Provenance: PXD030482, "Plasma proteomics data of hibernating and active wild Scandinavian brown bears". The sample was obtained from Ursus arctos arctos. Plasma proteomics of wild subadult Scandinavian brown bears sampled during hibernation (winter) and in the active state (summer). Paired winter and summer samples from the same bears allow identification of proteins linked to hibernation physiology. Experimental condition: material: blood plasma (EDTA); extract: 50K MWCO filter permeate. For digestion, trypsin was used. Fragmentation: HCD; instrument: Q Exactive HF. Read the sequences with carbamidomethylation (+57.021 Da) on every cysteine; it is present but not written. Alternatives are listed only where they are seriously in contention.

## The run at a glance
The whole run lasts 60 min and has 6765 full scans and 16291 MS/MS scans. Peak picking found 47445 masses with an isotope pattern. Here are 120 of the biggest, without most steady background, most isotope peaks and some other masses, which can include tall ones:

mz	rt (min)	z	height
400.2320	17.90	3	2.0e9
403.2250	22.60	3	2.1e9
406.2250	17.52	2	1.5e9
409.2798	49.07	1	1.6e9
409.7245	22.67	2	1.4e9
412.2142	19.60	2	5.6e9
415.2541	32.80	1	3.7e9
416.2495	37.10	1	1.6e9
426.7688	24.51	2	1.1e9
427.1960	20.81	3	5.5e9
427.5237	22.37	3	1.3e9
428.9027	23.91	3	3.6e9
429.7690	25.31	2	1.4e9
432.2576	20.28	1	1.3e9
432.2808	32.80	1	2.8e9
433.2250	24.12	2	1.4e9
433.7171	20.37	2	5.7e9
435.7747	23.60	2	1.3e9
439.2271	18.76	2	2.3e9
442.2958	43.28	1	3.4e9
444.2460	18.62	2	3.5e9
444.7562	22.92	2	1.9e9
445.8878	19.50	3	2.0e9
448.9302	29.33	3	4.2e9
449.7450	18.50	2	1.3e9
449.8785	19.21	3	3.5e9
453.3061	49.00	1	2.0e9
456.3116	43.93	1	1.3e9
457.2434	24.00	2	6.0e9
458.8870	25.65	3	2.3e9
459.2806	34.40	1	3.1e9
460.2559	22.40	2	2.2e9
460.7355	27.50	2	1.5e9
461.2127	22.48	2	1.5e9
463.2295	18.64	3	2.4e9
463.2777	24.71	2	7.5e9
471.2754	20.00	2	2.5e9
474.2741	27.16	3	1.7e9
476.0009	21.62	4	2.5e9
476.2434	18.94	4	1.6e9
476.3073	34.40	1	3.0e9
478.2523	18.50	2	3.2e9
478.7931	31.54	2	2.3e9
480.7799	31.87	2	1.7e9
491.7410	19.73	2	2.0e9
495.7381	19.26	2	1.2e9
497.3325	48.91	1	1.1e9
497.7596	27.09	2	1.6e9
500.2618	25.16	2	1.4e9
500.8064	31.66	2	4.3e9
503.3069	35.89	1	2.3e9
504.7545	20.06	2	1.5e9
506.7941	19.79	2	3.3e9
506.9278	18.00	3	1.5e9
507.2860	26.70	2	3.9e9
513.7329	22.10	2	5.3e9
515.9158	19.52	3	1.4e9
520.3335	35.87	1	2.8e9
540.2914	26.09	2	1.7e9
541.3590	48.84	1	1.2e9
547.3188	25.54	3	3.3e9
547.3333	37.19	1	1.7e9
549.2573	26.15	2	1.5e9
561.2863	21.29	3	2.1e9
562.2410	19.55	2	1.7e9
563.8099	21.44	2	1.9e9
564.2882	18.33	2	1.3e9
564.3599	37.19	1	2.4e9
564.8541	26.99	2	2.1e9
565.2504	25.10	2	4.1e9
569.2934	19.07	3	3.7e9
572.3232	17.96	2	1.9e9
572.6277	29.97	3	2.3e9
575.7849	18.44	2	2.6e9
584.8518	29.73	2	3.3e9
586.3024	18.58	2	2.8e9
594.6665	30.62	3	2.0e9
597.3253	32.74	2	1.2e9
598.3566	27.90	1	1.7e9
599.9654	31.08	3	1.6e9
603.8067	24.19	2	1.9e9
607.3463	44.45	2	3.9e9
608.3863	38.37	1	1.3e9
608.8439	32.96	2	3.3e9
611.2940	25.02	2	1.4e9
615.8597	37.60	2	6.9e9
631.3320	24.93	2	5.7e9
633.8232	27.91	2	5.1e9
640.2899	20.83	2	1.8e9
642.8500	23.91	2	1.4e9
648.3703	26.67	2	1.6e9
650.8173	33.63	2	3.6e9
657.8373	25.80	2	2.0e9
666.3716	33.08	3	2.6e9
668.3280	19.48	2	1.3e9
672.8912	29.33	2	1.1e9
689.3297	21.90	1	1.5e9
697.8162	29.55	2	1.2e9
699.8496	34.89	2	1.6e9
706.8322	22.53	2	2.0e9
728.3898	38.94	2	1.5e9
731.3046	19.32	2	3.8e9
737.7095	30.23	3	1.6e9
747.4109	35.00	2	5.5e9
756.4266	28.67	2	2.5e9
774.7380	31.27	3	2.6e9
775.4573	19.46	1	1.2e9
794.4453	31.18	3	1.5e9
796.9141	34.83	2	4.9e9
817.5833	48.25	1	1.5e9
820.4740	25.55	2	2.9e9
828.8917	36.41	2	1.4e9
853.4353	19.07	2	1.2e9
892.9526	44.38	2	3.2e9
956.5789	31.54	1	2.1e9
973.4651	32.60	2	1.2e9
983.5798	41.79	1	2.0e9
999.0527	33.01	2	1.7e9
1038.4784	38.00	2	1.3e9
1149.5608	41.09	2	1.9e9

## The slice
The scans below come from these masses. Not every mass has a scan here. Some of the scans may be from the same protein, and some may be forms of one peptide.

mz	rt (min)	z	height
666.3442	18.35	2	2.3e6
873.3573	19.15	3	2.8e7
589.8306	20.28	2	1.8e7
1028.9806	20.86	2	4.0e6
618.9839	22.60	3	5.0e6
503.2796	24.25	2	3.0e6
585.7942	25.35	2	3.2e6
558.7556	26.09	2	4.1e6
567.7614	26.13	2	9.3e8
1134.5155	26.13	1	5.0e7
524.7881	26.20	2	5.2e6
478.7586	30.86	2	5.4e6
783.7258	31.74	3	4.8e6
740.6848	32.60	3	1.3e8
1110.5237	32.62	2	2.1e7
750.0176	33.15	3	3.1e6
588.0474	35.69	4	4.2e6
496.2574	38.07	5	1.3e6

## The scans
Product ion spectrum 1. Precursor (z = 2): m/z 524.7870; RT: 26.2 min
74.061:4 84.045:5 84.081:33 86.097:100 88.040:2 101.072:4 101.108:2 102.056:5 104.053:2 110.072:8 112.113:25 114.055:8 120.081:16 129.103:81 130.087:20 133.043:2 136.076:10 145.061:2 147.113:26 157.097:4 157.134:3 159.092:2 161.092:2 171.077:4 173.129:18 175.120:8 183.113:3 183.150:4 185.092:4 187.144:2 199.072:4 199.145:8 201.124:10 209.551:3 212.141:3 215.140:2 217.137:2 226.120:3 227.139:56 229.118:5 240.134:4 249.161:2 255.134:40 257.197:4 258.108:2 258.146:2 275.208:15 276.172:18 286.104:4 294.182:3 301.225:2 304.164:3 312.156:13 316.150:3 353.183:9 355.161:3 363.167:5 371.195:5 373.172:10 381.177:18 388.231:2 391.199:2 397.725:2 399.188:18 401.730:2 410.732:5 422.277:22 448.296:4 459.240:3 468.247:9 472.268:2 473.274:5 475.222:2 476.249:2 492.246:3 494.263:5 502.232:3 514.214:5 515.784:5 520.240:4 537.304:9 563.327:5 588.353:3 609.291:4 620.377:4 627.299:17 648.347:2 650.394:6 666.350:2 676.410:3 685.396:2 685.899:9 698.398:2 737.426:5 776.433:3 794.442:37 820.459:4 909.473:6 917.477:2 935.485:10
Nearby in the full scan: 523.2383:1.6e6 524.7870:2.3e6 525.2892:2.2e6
Likeliest peptide: (+26.02)-LDGSLDFKK
Probability: 0.40
Interpreted peaks: 84.081 = imm(K-NH3) | 86.097 = imm(L/I) | 88.040 = imm(D) | 101.108 = imm(K) | 112.113 = a1+ | 120.081 = imm(F) | 129.103 = y1-H2O+ | 130.087 = y1-NH3+ | 145.061 = internal GS | 147.113 = y1+ | 173.129 = internal SL-CO | 183.113 = internal SL-H2O | 201.124 = internal SL | 227.139 = a2+ | 229.118 = internal LD | 240.134 = internal GSL-H2O | 255.134 = b2+ | 257.197 = y2-H2O+ | 258.146 = internal GSL | 275.208 = y2+ | 276.172 = internal FK | 312.156 = b3+ | 316.150 = internal SLD | 371.195 = a4+ | 373.172 = internal DGSL | 381.177 = b4-H2O+ | 391.199 = internal DFK | 397.725 = y7++ | 399.188 = b4+ | 422.277 = y3+ | 494.263 = b5-H2O+ | 515.784 = parent-H2O++ | 537.304 = y4+ | 609.291 = b6-H2O+ | 627.299 = b6+ | 650.394 = y5+ | 737.426 = y6+ | 776.433 = y7-H2O+ | 794.442 = y7+ | 909.473 = y8+

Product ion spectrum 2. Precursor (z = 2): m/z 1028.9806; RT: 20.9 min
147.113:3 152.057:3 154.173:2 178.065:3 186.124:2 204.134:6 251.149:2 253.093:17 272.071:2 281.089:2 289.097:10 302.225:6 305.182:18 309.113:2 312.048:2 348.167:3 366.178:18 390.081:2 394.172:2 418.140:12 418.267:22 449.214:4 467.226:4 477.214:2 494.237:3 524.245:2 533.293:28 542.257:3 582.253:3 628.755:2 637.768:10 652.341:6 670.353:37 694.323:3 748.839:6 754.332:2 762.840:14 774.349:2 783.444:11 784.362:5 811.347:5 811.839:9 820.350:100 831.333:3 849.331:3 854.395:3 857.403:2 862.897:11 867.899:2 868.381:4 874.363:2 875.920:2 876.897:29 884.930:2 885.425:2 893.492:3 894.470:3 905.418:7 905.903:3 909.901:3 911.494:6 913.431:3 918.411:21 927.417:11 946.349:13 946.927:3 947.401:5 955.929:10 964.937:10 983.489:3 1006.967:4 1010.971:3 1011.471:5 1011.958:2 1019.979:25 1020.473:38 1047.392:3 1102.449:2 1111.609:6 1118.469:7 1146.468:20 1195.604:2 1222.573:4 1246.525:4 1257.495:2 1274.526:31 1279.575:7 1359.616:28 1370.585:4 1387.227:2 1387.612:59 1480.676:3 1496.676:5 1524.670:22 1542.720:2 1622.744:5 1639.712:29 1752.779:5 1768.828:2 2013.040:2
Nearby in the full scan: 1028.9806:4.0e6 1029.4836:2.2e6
Likeliest peptide: CQEPCRDTVQIHDITGK
Probability: 0.98
Interpreted peaks: 147.113 = y1+ | 186.124 = y2-H2O+ | 204.134 = y2+ | 251.149 = internal IH | 253.093 = internal HD | 272.071 = b2-NH3+ | 289.097 = b2+ | 305.182 = y3+ | 366.178 = internal IHD | 418.140 = b3+ | 418.267 = y4+ | 467.226 = internal HDIT | 494.237 = internal QIHD | 533.293 = y5+ | 628.755 = b10-H2O++ | 637.768 = b10++ | 652.341 = y6-H2O+ | 670.353 = y6+ | 754.332 = b12-NH3++ | 762.840 = b12++ | 783.444 = y7+ | 811.347 = b13-H2O++ | 811.839 = b13-NH3++ | 820.350 = b13++ | 868.381 = b14-NH3++ | 876.897 = b14++ | 884.930 = y15++ | 885.425 = y15++ iso1 | 893.492 = y8-H2O+ | 894.470 = y8-NH3+ | 911.494 = y8+ | 918.411 = b15-H2O++ | 927.417 = b15++ | 946.349 = b7+ | 946.927 = b16-H2O++ | 955.929 = b16++ | 1019.979 = parent-H2O++ | 1020.473 = parent-NH3++ | 1047.392 = b8+ | 1111.609 = y10+ | 1118.469 = a9+ | 1146.468 = b9+ | 1246.525 = a10+ | 1257.495 = b10-NH3+ | 1274.526 = b10+ | 1359.616 = a11+ | 1370.585 = b11-NH3+ | 1387.612 = b11+ | 1496.676 = a12+ | 1524.670 = b12+ | 1752.779 = b14+

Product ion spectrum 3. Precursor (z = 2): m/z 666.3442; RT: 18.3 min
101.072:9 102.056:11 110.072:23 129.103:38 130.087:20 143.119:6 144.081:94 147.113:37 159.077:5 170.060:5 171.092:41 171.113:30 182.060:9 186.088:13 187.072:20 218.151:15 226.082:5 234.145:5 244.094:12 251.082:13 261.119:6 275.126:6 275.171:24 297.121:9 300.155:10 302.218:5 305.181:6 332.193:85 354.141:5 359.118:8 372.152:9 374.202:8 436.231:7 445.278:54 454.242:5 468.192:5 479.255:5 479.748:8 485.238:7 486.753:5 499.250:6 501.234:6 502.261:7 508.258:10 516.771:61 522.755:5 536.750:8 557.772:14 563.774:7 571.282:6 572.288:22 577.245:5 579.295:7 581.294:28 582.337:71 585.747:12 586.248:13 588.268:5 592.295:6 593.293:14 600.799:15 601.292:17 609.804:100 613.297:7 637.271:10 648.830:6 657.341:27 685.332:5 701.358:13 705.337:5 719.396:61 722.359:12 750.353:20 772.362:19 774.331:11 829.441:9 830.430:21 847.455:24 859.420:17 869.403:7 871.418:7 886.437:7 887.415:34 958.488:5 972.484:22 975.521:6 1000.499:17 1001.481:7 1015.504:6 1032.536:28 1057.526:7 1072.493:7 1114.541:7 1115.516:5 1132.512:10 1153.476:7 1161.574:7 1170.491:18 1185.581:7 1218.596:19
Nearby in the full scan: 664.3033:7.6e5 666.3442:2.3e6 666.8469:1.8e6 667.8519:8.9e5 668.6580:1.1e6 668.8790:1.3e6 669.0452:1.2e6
Likeliest peptide: IGEGQQHHLGGAK
Probability: 0.99
Interpreted peaks: 101.072 = imm(Q) | 102.056 = imm(E) | 110.072 = imm(H) | 129.103 = y1-H2O+ | 130.087 = y1-NH3+ | 143.119 = a2+ | 147.113 = y1+ | 159.077 = internal GE-CO | 171.113 = b2+ | 186.088 = internal GQ | 187.072 = internal GE | 218.151 = y2+ | 226.082 = internal GEG-H2O | 244.094 = internal GEG | 275.126 = internal HH | 275.171 = y3+ | 300.155 = b3+ | 332.193 = y4+ | 372.152 = internal GEGQ | 445.278 = y5+ | 479.748 = y9-NH3++ | 485.238 = b5+ | 508.258 = y10-NH3++ | 516.771 = y10++ | 557.772 = b11++ | 572.288 = y11-H2O++ | 581.294 = y11++ | 582.337 = y6+ | 593.293 = b12++ | 600.799 = y12-H2O++ | 601.292 = y12-NH3++ | 609.804 = y12++ | 613.297 = b6+ | 657.341 = parent-H2O++ | 719.396 = y7+ | 722.359 = a7+ | 750.353 = b7+ | 830.430 = y8-NH3+ | 847.455 = y8+ | 859.420 = a8+ | 869.403 = b8-H2O+ | 887.415 = b8+ | 958.488 = y9-NH3+ | 975.521 = y9+ | 1000.499 = b9+ | 1015.504 = y10-NH3+ | 1032.536 = y10+ | 1057.526 = b10+ | 1114.541 = b11+ | 1161.574 = y11+ | 1185.581 = b12+ | 1218.596 = y12+

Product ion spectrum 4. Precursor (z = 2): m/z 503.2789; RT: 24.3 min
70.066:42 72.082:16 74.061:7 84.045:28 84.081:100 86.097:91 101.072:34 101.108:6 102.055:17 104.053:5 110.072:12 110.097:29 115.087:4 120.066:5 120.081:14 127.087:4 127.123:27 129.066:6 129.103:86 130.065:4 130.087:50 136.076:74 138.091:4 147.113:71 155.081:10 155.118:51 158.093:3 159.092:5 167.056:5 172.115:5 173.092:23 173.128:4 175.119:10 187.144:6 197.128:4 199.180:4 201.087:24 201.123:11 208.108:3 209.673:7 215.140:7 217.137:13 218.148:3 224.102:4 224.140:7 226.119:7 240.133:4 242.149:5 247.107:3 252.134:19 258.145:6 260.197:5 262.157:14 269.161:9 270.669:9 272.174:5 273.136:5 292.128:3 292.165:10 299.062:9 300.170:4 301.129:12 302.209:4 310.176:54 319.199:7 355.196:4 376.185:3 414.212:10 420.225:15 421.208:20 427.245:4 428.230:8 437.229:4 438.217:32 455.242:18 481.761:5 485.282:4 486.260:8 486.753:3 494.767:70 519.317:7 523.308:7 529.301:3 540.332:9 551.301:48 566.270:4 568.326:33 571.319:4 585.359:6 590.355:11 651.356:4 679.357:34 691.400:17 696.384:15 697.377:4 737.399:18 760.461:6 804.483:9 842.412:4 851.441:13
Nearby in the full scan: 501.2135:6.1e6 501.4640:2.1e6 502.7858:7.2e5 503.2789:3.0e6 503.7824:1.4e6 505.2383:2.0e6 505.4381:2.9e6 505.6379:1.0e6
Likeliest peptide: (+26.02)-KNWIQYK
Probability: 0.90
Interpreted peaks: 84.045 = imm(Q-NH3) | 84.081 = imm(K-NH3) | 86.097 = imm(L/I) | 101.072 = imm(Q) | 101.108 = imm(K) | 127.123 = a1+ | 129.103 = y1-H2O+ | 130.087 = y1-NH3+ | 136.076 = imm(Y) | 147.113 = y1+ | 155.118 = b1+ | 159.092 = imm(W) | 242.149 = internal IQ | 252.134 = b2-NH3+ | 269.161 = b2+ | 272.174 = internal WI-CO | 273.136 = internal NW-CO | 292.128 = internal QY | 292.165 = y2-H2O+ | 300.170 = internal WI | 301.129 = internal NW | 310.176 = y2+ | 414.212 = internal NWI | 420.225 = y3-H2O+ | 421.208 = y3-NH3+ | 427.245 = a3+ | 428.230 = internal WIQ | 437.229 = b3-H2O+ | 438.217 = b3-NH3+ | 455.242 = b3+ | 494.767 = parent-NH3++ | 540.332 = a4+ | 551.301 = b4-NH3+ | 568.326 = b4+ | 679.357 = b5-NH3+ | 696.384 = b5+ | 737.399 = y5+ | 851.441 = y6+

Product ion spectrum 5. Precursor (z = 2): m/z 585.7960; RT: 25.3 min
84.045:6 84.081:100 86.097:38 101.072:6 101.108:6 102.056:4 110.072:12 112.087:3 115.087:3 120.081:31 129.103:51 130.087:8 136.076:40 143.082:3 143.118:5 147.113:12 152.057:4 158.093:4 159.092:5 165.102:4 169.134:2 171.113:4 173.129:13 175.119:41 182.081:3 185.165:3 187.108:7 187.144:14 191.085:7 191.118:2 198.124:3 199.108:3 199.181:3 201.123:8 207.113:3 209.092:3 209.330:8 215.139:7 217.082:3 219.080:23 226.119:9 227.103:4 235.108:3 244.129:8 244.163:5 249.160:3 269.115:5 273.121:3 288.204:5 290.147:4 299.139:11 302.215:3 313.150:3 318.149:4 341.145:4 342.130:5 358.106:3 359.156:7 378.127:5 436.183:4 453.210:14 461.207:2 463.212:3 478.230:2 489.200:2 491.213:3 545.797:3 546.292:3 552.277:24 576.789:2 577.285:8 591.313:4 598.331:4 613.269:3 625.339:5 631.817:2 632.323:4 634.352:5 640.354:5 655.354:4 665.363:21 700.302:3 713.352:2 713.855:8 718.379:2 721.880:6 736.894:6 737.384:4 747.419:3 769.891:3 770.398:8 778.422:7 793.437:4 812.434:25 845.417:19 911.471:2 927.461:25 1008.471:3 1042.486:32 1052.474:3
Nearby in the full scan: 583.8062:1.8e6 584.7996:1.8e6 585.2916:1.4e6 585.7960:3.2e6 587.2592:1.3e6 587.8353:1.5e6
Likeliest peptide: KDDFLVYDR
Probability: 0.99
Interpreted peaks: 84.081 = imm(K-NH3) | 86.097 = imm(L/I) | 101.108 = a1+ | 112.087 = imm(R-NH3) | 120.081 = imm(F) | 136.076 = imm(Y) | 158.093 = y1-NH3+ | 175.119 = y1+ | 226.119 = b2-H2O+ | 227.103 = b2-NH3+ | 244.129 = b2+ | 273.121 = y2-NH3+ | 290.147 = y2+ | 341.145 = b3-H2O+ | 342.130 = b3-NH3+ | 359.156 = b3+ | 436.183 = y3-NH3+ | 453.210 = y3+ | 489.200 = b4-NH3+ | 491.213 = internal DDFL | 552.277 = y4+ | 576.789 = parent-H2O++ | 577.285 = parent-NH3++ | 665.363 = y5+ | 718.379 = b6+ | 812.434 = y6+ | 927.461 = y7+ | 1042.486 = y8+

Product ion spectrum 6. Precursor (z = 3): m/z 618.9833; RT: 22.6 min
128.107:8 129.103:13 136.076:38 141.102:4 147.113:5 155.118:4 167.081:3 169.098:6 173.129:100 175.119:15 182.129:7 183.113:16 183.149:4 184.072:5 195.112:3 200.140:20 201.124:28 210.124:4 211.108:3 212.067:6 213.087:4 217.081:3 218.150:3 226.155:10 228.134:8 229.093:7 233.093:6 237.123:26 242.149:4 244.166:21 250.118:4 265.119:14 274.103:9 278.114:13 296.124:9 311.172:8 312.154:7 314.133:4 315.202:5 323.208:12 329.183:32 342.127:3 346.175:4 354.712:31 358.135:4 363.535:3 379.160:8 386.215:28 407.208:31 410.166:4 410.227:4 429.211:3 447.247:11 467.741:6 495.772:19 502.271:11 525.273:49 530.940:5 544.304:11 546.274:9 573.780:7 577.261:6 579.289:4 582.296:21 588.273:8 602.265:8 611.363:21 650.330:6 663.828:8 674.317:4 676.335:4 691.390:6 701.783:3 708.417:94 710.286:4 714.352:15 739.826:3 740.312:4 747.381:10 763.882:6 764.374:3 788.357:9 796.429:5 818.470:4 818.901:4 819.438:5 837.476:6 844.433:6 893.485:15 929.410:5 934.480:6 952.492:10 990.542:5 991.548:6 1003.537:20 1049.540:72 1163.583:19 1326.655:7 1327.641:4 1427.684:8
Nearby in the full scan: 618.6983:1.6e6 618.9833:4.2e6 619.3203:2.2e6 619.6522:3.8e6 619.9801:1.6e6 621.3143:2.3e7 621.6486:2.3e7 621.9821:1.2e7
Likeliest peptide: SIQVTYNPS(+27.99)EPPKPNR
Probability: 0.90
Interpreted peaks: 136.076 = imm(Y) | 173.129 = a2+ | 175.119 = y1+ | 183.113 = b2-H2O+ | 195.112 = internal PP | 200.140 = internal QV-CO | 201.124 = b2+ | 213.087 = internal PS(+27.99) | 226.155 = internal PK | 228.134 = internal QV | 237.123 = internal TY-CO | 242.149 = internal IQ | 250.118 = internal YN-CO | 265.119 = internal TY | 278.114 = internal YN | 311.172 = b3-H2O+ | 312.154 = b3-NH3+ | 323.208 = internal PPK | 329.183 = b3+ | 354.712 = y6++ | 379.160 = internal TYN | 386.215 = y3+ | 410.227 = y7-H2O++ | 467.741 = y8-H2O++ | 525.273 = y9++ | 573.780 = y10-NH3++ | 582.296 = y10++ | 611.363 = y5+ | 663.828 = y11++ | 691.390 = y6-NH3+ | 708.417 = y6+ | 714.352 = y12++ | 763.882 = y13++ | 934.480 = y8-H2O+ | 952.492 = y8+ | 1049.540 = y9+ | 1163.583 = y10+ | 1326.655 = y11+ | 1427.684 = y12+

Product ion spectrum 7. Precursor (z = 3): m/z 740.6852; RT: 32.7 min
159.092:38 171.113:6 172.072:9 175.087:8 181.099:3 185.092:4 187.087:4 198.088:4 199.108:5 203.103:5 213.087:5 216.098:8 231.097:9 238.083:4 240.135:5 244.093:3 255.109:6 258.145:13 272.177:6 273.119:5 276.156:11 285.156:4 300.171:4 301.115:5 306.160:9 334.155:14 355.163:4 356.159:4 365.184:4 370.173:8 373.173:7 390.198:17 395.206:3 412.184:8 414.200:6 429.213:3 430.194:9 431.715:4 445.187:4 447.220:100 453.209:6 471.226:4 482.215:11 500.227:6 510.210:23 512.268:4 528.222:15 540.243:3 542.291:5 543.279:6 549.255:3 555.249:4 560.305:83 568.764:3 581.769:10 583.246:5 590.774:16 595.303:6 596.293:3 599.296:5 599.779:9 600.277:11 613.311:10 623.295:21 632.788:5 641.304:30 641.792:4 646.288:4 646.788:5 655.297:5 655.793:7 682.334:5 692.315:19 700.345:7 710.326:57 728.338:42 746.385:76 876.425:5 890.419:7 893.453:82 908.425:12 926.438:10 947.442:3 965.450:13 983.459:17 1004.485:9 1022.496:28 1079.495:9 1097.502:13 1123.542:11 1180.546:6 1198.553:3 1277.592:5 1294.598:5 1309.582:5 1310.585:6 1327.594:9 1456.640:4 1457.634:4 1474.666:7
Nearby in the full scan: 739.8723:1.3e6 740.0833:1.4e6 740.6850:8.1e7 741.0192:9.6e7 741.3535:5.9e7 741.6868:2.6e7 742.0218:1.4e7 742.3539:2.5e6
Likeliest peptide: EGFGHLSPTGNTEFWLGNEK
Probability: 0.99
Interpreted peaks: 159.092 = imm(W) | 171.113 = internal LG | 172.072 = internal GN | 181.099 = internal PT-H2O | 185.092 = internal SP | 187.087 = y3-NH3++ | 198.088 = internal NT-H2O | 199.108 = internal PT | 203.103 = internal TE-CO | 213.087 = internal TE-H2O | 216.098 = internal NT | 231.097 = internal TE | 244.093 = internal NE | 255.109 = internal TGN-H2O | 258.145 = y2-H2O+ | 272.177 = internal WL-CO | 273.119 = internal TGN | 276.156 = y2+ | 285.156 = internal LGN | 300.171 = internal WL | 301.115 = internal GNE | 306.160 = internal FW-CO | 334.155 = internal FW | 365.184 = y6-NH3++ | 370.173 = internal PTGN | 373.173 = y3-NH3+ | 390.198 = y3+ | 395.206 = internal GHLS | 414.200 = internal LGNE | 429.213 = y4-H2O+ | 430.194 = y4-NH3+ | 447.220 = y4+ | 500.227 = a5+ | 510.210 = b5-H2O+ | 528.222 = b5+ | 542.291 = y5-H2O+ | 543.279 = y5-NH3+ | 549.255 = b11++ | 560.305 = y5+ | 590.774 = b12-H2O++ | 599.779 = b12++ | 600.277 = b12++ iso1 | 613.311 = a6+ | 623.295 = b6-H2O+ | 641.304 = b6+ | 655.297 = b13-H2O++ | 655.793 = b13-NH3++ | 700.345 = a7+ | 710.326 = b7-H2O+ | 728.338 = b7+ | 746.385 = y6+ | 876.425 = y7-NH3+ | 893.453 = y7+ | 908.425 = b9-H2O+ | 926.438 = b9+ | 965.450 = b10-H2O+ | 983.459 = b10+ | 1004.485 = y8-H2O+ | 1022.496 = y8+ | 1079.495 = b11-H2O+ | 1097.502 = b11+ | 1123.542 = y9+ | 1180.546 = b12-H2O+ | 1198.553 = b12+ | 1277.592 = y11-NH3+ | 1294.598 = y11+ | 1309.582 = b13-H2O+ | 1310.585 = b13-H2O+ iso1 | 1327.594 = b13+ | 1456.640 = b14-H2O+ | 1457.634 = b14-NH3+ | 1474.666 = b14+

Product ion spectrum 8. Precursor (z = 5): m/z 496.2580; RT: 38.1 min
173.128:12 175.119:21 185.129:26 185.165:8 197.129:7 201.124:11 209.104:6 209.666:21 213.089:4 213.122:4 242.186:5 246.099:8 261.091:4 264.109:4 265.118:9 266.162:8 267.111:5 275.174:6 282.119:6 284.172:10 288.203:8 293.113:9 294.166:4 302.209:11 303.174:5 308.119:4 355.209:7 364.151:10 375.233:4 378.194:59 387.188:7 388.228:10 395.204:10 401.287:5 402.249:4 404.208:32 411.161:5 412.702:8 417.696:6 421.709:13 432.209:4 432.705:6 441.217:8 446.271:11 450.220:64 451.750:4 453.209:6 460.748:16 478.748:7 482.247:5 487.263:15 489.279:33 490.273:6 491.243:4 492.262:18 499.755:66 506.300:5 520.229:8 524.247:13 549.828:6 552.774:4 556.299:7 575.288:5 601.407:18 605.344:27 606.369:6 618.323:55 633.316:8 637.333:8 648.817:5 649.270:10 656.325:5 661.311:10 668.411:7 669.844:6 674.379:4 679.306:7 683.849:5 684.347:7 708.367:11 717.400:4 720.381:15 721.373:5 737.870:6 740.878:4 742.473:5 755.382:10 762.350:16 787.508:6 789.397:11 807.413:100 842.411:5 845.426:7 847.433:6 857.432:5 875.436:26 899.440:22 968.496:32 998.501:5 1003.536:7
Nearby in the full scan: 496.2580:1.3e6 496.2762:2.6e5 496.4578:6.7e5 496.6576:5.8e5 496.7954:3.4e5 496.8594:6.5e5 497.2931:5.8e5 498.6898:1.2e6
Likeliest peptide: KMMEEIIKYEALVGSHESNIR
Probability: 0.99
Interpreted peaks: 175.119 = y1+ | 264.109 = internal GSH-H2O | 282.119 = internal GSH | 288.203 = y2+ | 364.151 = internal YEA | 378.194 = y6++ | 402.249 = y3+ | 411.161 = internal GSHE | 412.702 = y7-H2O++ | 421.709 = y7++ | 441.217 = y8-H2O++ | 450.220 = y8++ | 489.279 = y4+ | 491.243 = y9-NH3++ | 499.755 = y9++ | 520.229 = b4+ | 556.299 = y10++ | 575.288 = b9-NH3++ | 618.323 = y5+ | 649.270 = b5+ | 683.849 = b11++ | 684.347 = b11++ iso1 | 737.870 = y13++ | 755.382 = y6+ | 762.350 = b6+ | 842.411 = y7+ | 857.432 = b7-H2O+ | 875.436 = b7+ | 899.440 = y8+ | 998.501 = y9+ | 1003.536 = b8+

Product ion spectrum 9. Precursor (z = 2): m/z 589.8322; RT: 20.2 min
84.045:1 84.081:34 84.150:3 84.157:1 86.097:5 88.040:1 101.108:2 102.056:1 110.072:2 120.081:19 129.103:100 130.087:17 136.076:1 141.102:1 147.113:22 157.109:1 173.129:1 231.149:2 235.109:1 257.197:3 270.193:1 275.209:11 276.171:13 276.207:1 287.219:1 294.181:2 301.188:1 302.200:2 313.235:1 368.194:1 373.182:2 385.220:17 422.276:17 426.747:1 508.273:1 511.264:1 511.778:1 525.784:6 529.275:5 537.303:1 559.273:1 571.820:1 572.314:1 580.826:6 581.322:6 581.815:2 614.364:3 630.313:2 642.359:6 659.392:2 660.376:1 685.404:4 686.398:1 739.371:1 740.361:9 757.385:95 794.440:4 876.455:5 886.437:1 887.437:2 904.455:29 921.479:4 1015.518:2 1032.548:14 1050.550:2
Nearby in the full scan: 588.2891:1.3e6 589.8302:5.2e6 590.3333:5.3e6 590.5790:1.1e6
Likeliest peptide: RLDGSLDFKK
Probability: 0.99
Interpreted peaks: 84.081 = imm(K-NH3) | 86.097 = imm(L/I) | 88.040 = imm(D) | 101.108 = imm(K) | 120.081 = imm(F) | 129.103 = y1-H2O+ | 130.087 = y1-NH3+ | 147.113 = y1+ | 257.197 = y2-H2O+ | 270.193 = b2+ | 275.209 = y2+ | 276.171 = internal FK | 368.194 = b3-NH3+ | 385.220 = b3+ | 422.276 = y3+ | 511.264 = b5-H2O+ | 511.778 = y9++ | 529.275 = b5+ | 537.303 = y4+ | 580.826 = parent-H2O++ | 581.322 = parent-NH3++ | 614.364 = a6+ | 642.359 = b6+ | 739.371 = b7-H2O+ | 740.361 = b7-NH3+ | 757.385 = b7+ | 794.440 = y7+ | 876.455 = a8+ | 886.437 = b8-H2O+ | 904.455 = b8+ | 1015.518 = b9-NH3+ | 1032.548 = b9+

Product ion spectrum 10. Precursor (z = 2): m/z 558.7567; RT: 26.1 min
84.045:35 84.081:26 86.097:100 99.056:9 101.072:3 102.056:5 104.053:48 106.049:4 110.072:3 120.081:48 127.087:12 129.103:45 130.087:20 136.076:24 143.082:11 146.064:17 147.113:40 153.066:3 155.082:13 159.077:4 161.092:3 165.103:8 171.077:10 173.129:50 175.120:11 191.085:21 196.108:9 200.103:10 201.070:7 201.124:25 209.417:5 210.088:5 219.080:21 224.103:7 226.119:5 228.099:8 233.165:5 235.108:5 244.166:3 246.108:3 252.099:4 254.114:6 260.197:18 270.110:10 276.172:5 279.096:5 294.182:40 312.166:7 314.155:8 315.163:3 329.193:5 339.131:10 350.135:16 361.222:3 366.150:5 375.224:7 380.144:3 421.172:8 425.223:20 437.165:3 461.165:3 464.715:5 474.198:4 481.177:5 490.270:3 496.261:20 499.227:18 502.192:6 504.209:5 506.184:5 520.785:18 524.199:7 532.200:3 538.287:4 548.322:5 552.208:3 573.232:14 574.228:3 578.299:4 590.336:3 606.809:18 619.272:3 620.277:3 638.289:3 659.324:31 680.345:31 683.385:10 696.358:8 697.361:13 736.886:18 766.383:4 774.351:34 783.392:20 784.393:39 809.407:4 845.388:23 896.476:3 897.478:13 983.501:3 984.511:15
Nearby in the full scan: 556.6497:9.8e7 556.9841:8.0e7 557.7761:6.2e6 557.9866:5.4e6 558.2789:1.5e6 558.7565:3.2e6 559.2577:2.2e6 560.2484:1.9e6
Likeliest peptide: TS(-18.01)TADYAMFK
Probability: 0.50
Competing matches: T(-18.01)STADYAMFK (0.25); TST(-18.01)ADYAMFK (0.15)
Localization is not certain.
Interpreted peaks (top candidate): 84.081 = imm(K-NH3) | 104.053 = imm(M) | 120.081 = imm(F) | 129.103 = y1-H2O+ | 130.087 = y1-NH3+ | 136.076 = imm(Y) | 143.082 = a2+ | 147.113 = y1+ | 153.066 = b2-H2O+ | 171.077 = b2+ | 254.114 = b3-H2O+ | 276.172 = y2-H2O+ | 294.182 = y2+ | 350.135 = internal ADY | 366.150 = internal YAM | 421.172 = internal ADYA | 425.223 = y3+ | 464.715 = y8-H2O++ | 481.177 = internal DYAM | 496.261 = y4+ | 499.227 = y9-H2O++ | 659.324 = y5+ | 774.351 = y6+ | 845.388 = y7+

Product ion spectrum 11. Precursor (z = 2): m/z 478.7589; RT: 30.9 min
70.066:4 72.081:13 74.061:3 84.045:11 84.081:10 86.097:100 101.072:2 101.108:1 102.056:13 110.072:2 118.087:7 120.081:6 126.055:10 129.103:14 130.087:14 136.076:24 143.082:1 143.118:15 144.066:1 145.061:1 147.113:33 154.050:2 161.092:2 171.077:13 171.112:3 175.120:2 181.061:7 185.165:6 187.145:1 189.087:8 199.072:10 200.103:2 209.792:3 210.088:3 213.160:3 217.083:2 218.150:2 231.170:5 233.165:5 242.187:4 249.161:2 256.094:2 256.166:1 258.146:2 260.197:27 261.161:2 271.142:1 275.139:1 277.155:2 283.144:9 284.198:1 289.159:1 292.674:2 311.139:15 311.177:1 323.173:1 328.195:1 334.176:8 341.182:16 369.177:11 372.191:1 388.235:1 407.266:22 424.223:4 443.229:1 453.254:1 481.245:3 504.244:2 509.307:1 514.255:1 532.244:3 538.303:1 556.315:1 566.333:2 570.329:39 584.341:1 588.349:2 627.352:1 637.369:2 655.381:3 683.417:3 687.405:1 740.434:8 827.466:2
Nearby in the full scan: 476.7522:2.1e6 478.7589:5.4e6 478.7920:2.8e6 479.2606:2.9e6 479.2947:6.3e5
Likeliest peptide: ESGLYFLK
Probability: 0.99
Interpreted peaks: 84.045 = imm(E-H2O) | 84.081 = imm(K-NH3) | 86.097 = imm(L/I) | 101.108 = imm(K) | 102.056 = a1+ | 120.081 = imm(F) | 129.103 = y1-H2O+ | 130.087 = y1-NH3+ | 136.076 = imm(Y) | 143.118 = internal GL-CO | 145.061 = internal SG | 147.113 = y1+ | 171.112 = internal GL | 189.087 = a2+ | 199.072 = b2-H2O+ | 217.083 = b2+ | 233.165 = internal FL-CO | 242.187 = y2-H2O+ | 256.094 = b3-H2O+ | 258.146 = internal SGL | 260.197 = y2+ | 261.161 = internal FL | 277.155 = y4-NH3++ | 283.144 = internal YF-CO | 311.139 = internal YF | 334.176 = internal GLY | 369.177 = b4-H2O+ | 407.266 = y3+ | 424.223 = internal LYF | 481.245 = internal GLYF | 532.244 = b5-H2O+ | 570.329 = y4+ | 683.417 = y5+ | 740.434 = y6+ | 827.466 = y7+

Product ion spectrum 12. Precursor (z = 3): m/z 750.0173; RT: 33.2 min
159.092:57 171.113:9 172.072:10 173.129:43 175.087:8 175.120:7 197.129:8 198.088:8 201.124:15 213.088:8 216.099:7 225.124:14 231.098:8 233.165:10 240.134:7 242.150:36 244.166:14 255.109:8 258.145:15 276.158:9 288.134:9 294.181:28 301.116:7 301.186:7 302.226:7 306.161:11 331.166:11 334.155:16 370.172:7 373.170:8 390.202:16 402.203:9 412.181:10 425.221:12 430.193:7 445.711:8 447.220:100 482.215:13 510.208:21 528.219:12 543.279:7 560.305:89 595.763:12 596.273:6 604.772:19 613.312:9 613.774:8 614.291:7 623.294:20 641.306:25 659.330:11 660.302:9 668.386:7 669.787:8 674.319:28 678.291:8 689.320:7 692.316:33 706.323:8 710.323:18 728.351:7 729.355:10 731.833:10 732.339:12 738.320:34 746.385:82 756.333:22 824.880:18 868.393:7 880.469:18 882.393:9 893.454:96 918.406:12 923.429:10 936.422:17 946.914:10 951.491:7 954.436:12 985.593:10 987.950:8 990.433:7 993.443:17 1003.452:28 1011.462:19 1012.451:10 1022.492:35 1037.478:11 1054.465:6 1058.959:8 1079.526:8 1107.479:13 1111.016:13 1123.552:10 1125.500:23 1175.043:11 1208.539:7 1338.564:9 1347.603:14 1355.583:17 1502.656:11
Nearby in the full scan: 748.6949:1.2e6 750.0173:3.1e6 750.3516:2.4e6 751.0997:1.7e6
Compared with scan 7, this peptide measures about 28.00 Da heavier. The peaks in common include scan 7's y2+, y3+, y4+, y5+, y6+, y7+, y8+ and y9+. Moved by the same mass, divided by the ion's charge: scan 7's b7+ to 756.333, b9+ to 954.436, b10+ to 1011.462, b11+ to 1125.500, b12++ to 613.774.
Likeliest peptide: EGFGHLS(+27.99)PTGNTEFWLGNEK
Probability: 0.85
Interpreted peaks: 159.092 = imm(W) | 171.113 = internal LG | 172.072 = internal GN | 198.088 = internal NT-H2O | 213.088 = internal S(+27.99)P | 216.099 = internal NT | 231.098 = internal TE | 258.145 = y2-H2O+ | 276.158 = y2+ | 301.116 = internal GNE | 306.161 = internal FW-CO | 334.155 = internal FW | 370.172 = internal PTGN | 373.170 = y3-NH3+ | 390.202 = y3+ | 430.193 = y4-NH3+ | 447.220 = y4+ | 510.208 = b5-H2O+ | 528.219 = b5+ | 543.279 = y5-NH3+ | 560.305 = y5+ | 604.772 = b12-H2O++ | 613.312 = a6+ | 613.774 = b12++ | 623.294 = b6-H2O+ | 641.306 = b6+ | 669.787 = b13-NH3++ | 678.291 = b13++ | 689.320 = y12-H2O++ | 729.355 = y6-NH3+ | 738.320 = b7-H2O+ | 746.385 = y6+ | 756.333 = b7+ | 893.454 = y7+ | 936.422 = b9-H2O+ | 954.436 = b9+ | 993.443 = b10-H2O+ | 1011.462 = b10+ | 1022.492 = y8+ | 1107.479 = b11-H2O+ | 1123.552 = y9+ | 1125.500 = b11+ | 1208.539 = b12-H2O+ | 1338.564 = b13-NH3+ | 1355.583 = b13+ | 1502.656 = b14+

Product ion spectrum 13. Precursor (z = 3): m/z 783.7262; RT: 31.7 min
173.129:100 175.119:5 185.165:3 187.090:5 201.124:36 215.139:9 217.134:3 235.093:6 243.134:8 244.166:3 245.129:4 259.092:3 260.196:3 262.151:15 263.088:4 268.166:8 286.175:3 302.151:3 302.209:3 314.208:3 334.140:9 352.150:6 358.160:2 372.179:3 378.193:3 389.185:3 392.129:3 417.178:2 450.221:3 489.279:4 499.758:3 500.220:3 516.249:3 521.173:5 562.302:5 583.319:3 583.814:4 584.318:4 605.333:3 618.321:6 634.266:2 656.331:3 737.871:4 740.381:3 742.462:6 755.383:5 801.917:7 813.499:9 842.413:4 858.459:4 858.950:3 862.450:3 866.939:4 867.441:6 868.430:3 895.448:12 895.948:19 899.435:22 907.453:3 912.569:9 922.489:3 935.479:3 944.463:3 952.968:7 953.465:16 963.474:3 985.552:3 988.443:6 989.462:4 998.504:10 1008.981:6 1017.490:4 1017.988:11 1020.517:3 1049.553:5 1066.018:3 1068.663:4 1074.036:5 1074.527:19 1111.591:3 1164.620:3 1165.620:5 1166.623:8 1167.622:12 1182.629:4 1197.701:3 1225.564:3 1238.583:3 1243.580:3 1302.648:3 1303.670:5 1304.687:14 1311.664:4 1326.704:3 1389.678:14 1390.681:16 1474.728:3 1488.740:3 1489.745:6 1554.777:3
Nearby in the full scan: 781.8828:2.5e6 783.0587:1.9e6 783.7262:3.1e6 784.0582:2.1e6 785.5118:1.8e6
Against scan 8, this peptide measures about 128.10 Da lighter. Shared peaks include that scan's y6+, y6++, y7+, y8+, y8++, y9+, y9++ and y13++. Shifted by that mass: that scan's b4+ to 392.129 (b3+ here), b5+ to 521.173 (b4+ here), b6+ to 634.266 (b5+ here).
Likeliest peptide: MMEEIIKYEALVGSHESNIR
Probability: 0.99
Interpreted peaks: 175.119 = y1+ | 235.093 = a2+ | 263.088 = b2+ | 378.193 = y6++ | 392.129 = b3+ | 450.221 = y8++ | 489.279 = y4+ | 499.758 = y9++ | 521.173 = b4+ | 618.321 = y5+ | 634.266 = b5+ | 656.331 = y12++ | 737.871 = y13++ | 755.383 = y6+ | 801.917 = y14++ | 842.413 = y7+ | 858.459 = y15++ | 899.435 = y8+ | 998.504 = y9+ | 1111.591 = y10+ | 1164.620 = y11-H2O+ | 1182.629 = y11+ | 1238.583 = b10+ | 1311.664 = y12+ | 1474.728 = y13+ | 1489.745 = b13-H2O+

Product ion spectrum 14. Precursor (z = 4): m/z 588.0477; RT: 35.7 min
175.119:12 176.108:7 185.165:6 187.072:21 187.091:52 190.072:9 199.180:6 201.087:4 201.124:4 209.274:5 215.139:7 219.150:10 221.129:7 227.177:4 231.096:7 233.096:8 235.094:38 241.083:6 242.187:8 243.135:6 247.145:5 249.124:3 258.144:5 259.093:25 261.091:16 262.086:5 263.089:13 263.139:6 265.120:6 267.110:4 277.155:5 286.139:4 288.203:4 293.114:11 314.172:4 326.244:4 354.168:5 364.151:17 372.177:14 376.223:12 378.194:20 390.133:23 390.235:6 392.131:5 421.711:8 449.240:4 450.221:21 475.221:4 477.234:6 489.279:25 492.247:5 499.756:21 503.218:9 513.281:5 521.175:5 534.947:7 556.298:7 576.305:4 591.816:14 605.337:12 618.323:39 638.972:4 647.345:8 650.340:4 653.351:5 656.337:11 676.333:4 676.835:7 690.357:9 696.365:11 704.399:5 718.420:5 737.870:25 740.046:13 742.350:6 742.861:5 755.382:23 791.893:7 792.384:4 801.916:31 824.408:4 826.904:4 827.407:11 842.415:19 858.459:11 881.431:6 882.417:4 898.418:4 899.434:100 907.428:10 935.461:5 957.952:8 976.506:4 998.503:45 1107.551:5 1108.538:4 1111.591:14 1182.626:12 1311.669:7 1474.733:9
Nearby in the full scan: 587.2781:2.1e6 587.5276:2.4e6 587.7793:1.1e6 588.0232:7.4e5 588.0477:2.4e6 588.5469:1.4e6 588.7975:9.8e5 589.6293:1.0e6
Same neutral mass as scan 13, in a different charge state, but 4 min later. Recurring here: that scan's y10+, y11+, y12+, y12++, y13+, y13++, y14++ and y15++.
Likeliest peptide: MMEEIIKYEALVGSHESNIR
Probability: 0.99
Interpreted peaks: 175.119 = y1+ | 199.180 = internal II-CO | 201.087 = internal EA | 215.139 = internal EI-CO | 227.177 = internal II | 231.096 = internal EE-CO | 233.096 = internal ME-CO | 235.094 = a2+ | 241.083 = internal EE-H2O | 242.187 = internal IK | 243.135 = internal EI | 259.093 = internal EE | 261.091 = internal ME | 263.089 = b2+ | 265.120 = internal YE-CO | 267.110 = internal HE | 288.203 = y2+ | 293.114 = internal YE | 314.172 = internal EAL | 354.168 = internal EEI-H2O | 364.151 = internal YEA | 372.177 = internal EEI | 378.194 = y6++ | 390.133 = internal MEE | 392.131 = b3+ | 421.711 = y7++ | 450.221 = y8++ | 477.234 = internal YEAL | 489.279 = y4+ | 492.247 = y13+++ | 499.756 = y9++ | 503.218 = internal MEEI | 521.175 = b4+ | 534.947 = y14+++ | 556.298 = y10++ | 591.816 = y11++ | 618.323 = y5+ | 653.351 = y17+++ | 656.337 = y12++ | 676.333 = b11++ | 696.365 = y18+++ | 737.870 = y13++ | 740.046 = y19+++ | 755.382 = y6+ | 801.916 = y14++ | 824.408 = y7-H2O+ | 842.415 = y7+ | 858.459 = y15++ | 881.431 = y8-H2O+ | 899.434 = y8+ | 998.503 = y9+ | 1111.591 = y10+ | 1182.626 = y11+ | 1311.669 = y12+ | 1474.733 = y13+

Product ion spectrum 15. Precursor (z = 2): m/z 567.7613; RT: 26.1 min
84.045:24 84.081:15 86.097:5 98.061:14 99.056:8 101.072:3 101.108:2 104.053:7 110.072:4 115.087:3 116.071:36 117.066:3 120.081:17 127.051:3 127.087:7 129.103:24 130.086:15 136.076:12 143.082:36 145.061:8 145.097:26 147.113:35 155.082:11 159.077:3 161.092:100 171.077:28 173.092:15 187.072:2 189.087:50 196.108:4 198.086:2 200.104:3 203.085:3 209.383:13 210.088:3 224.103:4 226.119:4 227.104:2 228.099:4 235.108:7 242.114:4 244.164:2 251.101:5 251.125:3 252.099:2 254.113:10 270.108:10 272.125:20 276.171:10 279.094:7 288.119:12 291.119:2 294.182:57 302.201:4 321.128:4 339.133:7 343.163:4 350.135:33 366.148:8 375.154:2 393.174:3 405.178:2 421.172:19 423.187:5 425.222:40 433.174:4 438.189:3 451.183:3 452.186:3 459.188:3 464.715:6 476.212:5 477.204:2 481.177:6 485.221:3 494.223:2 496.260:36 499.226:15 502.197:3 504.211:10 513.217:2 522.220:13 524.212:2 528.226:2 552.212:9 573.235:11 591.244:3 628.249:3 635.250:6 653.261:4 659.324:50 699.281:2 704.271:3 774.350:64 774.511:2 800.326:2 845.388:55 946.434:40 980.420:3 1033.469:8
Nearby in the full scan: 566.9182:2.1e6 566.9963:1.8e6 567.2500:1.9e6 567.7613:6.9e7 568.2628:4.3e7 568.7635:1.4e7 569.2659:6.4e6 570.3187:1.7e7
Likeliest peptide: TSTADYAMFK
Probability: 0.99
Interpreted peaks: 84.081 = imm(K-NH3) | 101.108 = imm(K) | 104.053 = imm(M) | 120.081 = imm(F) | 129.103 = y1-H2O+ | 130.086 = y1-NH3+ | 136.076 = imm(Y) | 145.097 = internal TA-CO | 147.113 = y1+ | 155.082 = internal TA-H2O | 159.077 = internal AD-CO | 161.092 = a2+ | 171.077 = b2-H2O+ | 173.092 = internal TA | 187.072 = internal AD | 189.087 = b2+ | 203.085 = internal AM | 235.108 = internal YA | 270.108 = internal TAD-H2O | 272.125 = b3-H2O+ | 276.171 = y2-H2O+ | 288.119 = internal TAD | 294.182 = y2+ | 343.163 = b4-H2O+ | 350.135 = internal ADY | 366.148 = internal YAM | 375.154 = internal STAD | 421.172 = internal ADYA | 425.222 = y3+ | 451.183 = internal TADY | 464.715 = y8-H2O++ | 481.177 = internal DYAM | 496.260 = y4+ | 513.217 = internal YAMF | 659.324 = y5+ | 774.350 = y6+ | 845.388 = y7+ | 946.434 = y8+ | 1033.469 = y9+

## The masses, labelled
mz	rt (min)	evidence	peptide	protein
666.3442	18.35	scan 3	IGEGQQHHLGGAK	FGG
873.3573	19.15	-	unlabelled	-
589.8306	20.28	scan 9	RLDGSLDFKK	FGG
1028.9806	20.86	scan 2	CQEPCRDTVQIHDITGK	FGG
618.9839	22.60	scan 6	SIQVTYNPS(+27.99)EPPKPNR	FGG
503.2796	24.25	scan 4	(+26.02)-KNWIQYK	FGG
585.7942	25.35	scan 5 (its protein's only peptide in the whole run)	KDDFLVYDR	Selenoprotein P N-terminal domain-containing protein (A0A452R8V8) (rests on one peptide)
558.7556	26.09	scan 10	TS(-18.01)TADYAMFK (site uncertain)	FGG
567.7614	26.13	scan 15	TSTADYAMFK	FGG
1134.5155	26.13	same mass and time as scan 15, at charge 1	TSTADYAMFK	FGG
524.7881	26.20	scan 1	(+26.02)-LDGSLDFKK (only a guess)	FGG, if the peptide is right
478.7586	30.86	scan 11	ESGLYFLK	FGG
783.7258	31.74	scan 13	MMEEIIKYEALVGSHESNIR	FGG
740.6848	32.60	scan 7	EGFGHLSPTGNTEFWLGNEK	FGG
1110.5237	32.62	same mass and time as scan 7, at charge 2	EGFGHLSPTGNTEFWLGNEK	FGG
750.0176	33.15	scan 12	EGFGHLS(+27.99)PTGNTEFWLGNEK	FGG
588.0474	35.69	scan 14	MMEEIIKYEALVGSHESNIR	FGG
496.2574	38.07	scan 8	KMMEEIIKYEALVGSHESNIR	FGG

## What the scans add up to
- Scans 2, 3, 4, 6, 7, 8, 9, 10, 11, 12, 13, 14 and 15: 10 peptides of Fibrinogen gamma chain (FGG, A0A452RFM3, Ursus americanus). These scans cover residues 89-104, 114-134, 161-177, 189-196, 223-258, 283-292 and 420-432 of its 437 residues. Scan 1 may belong here too.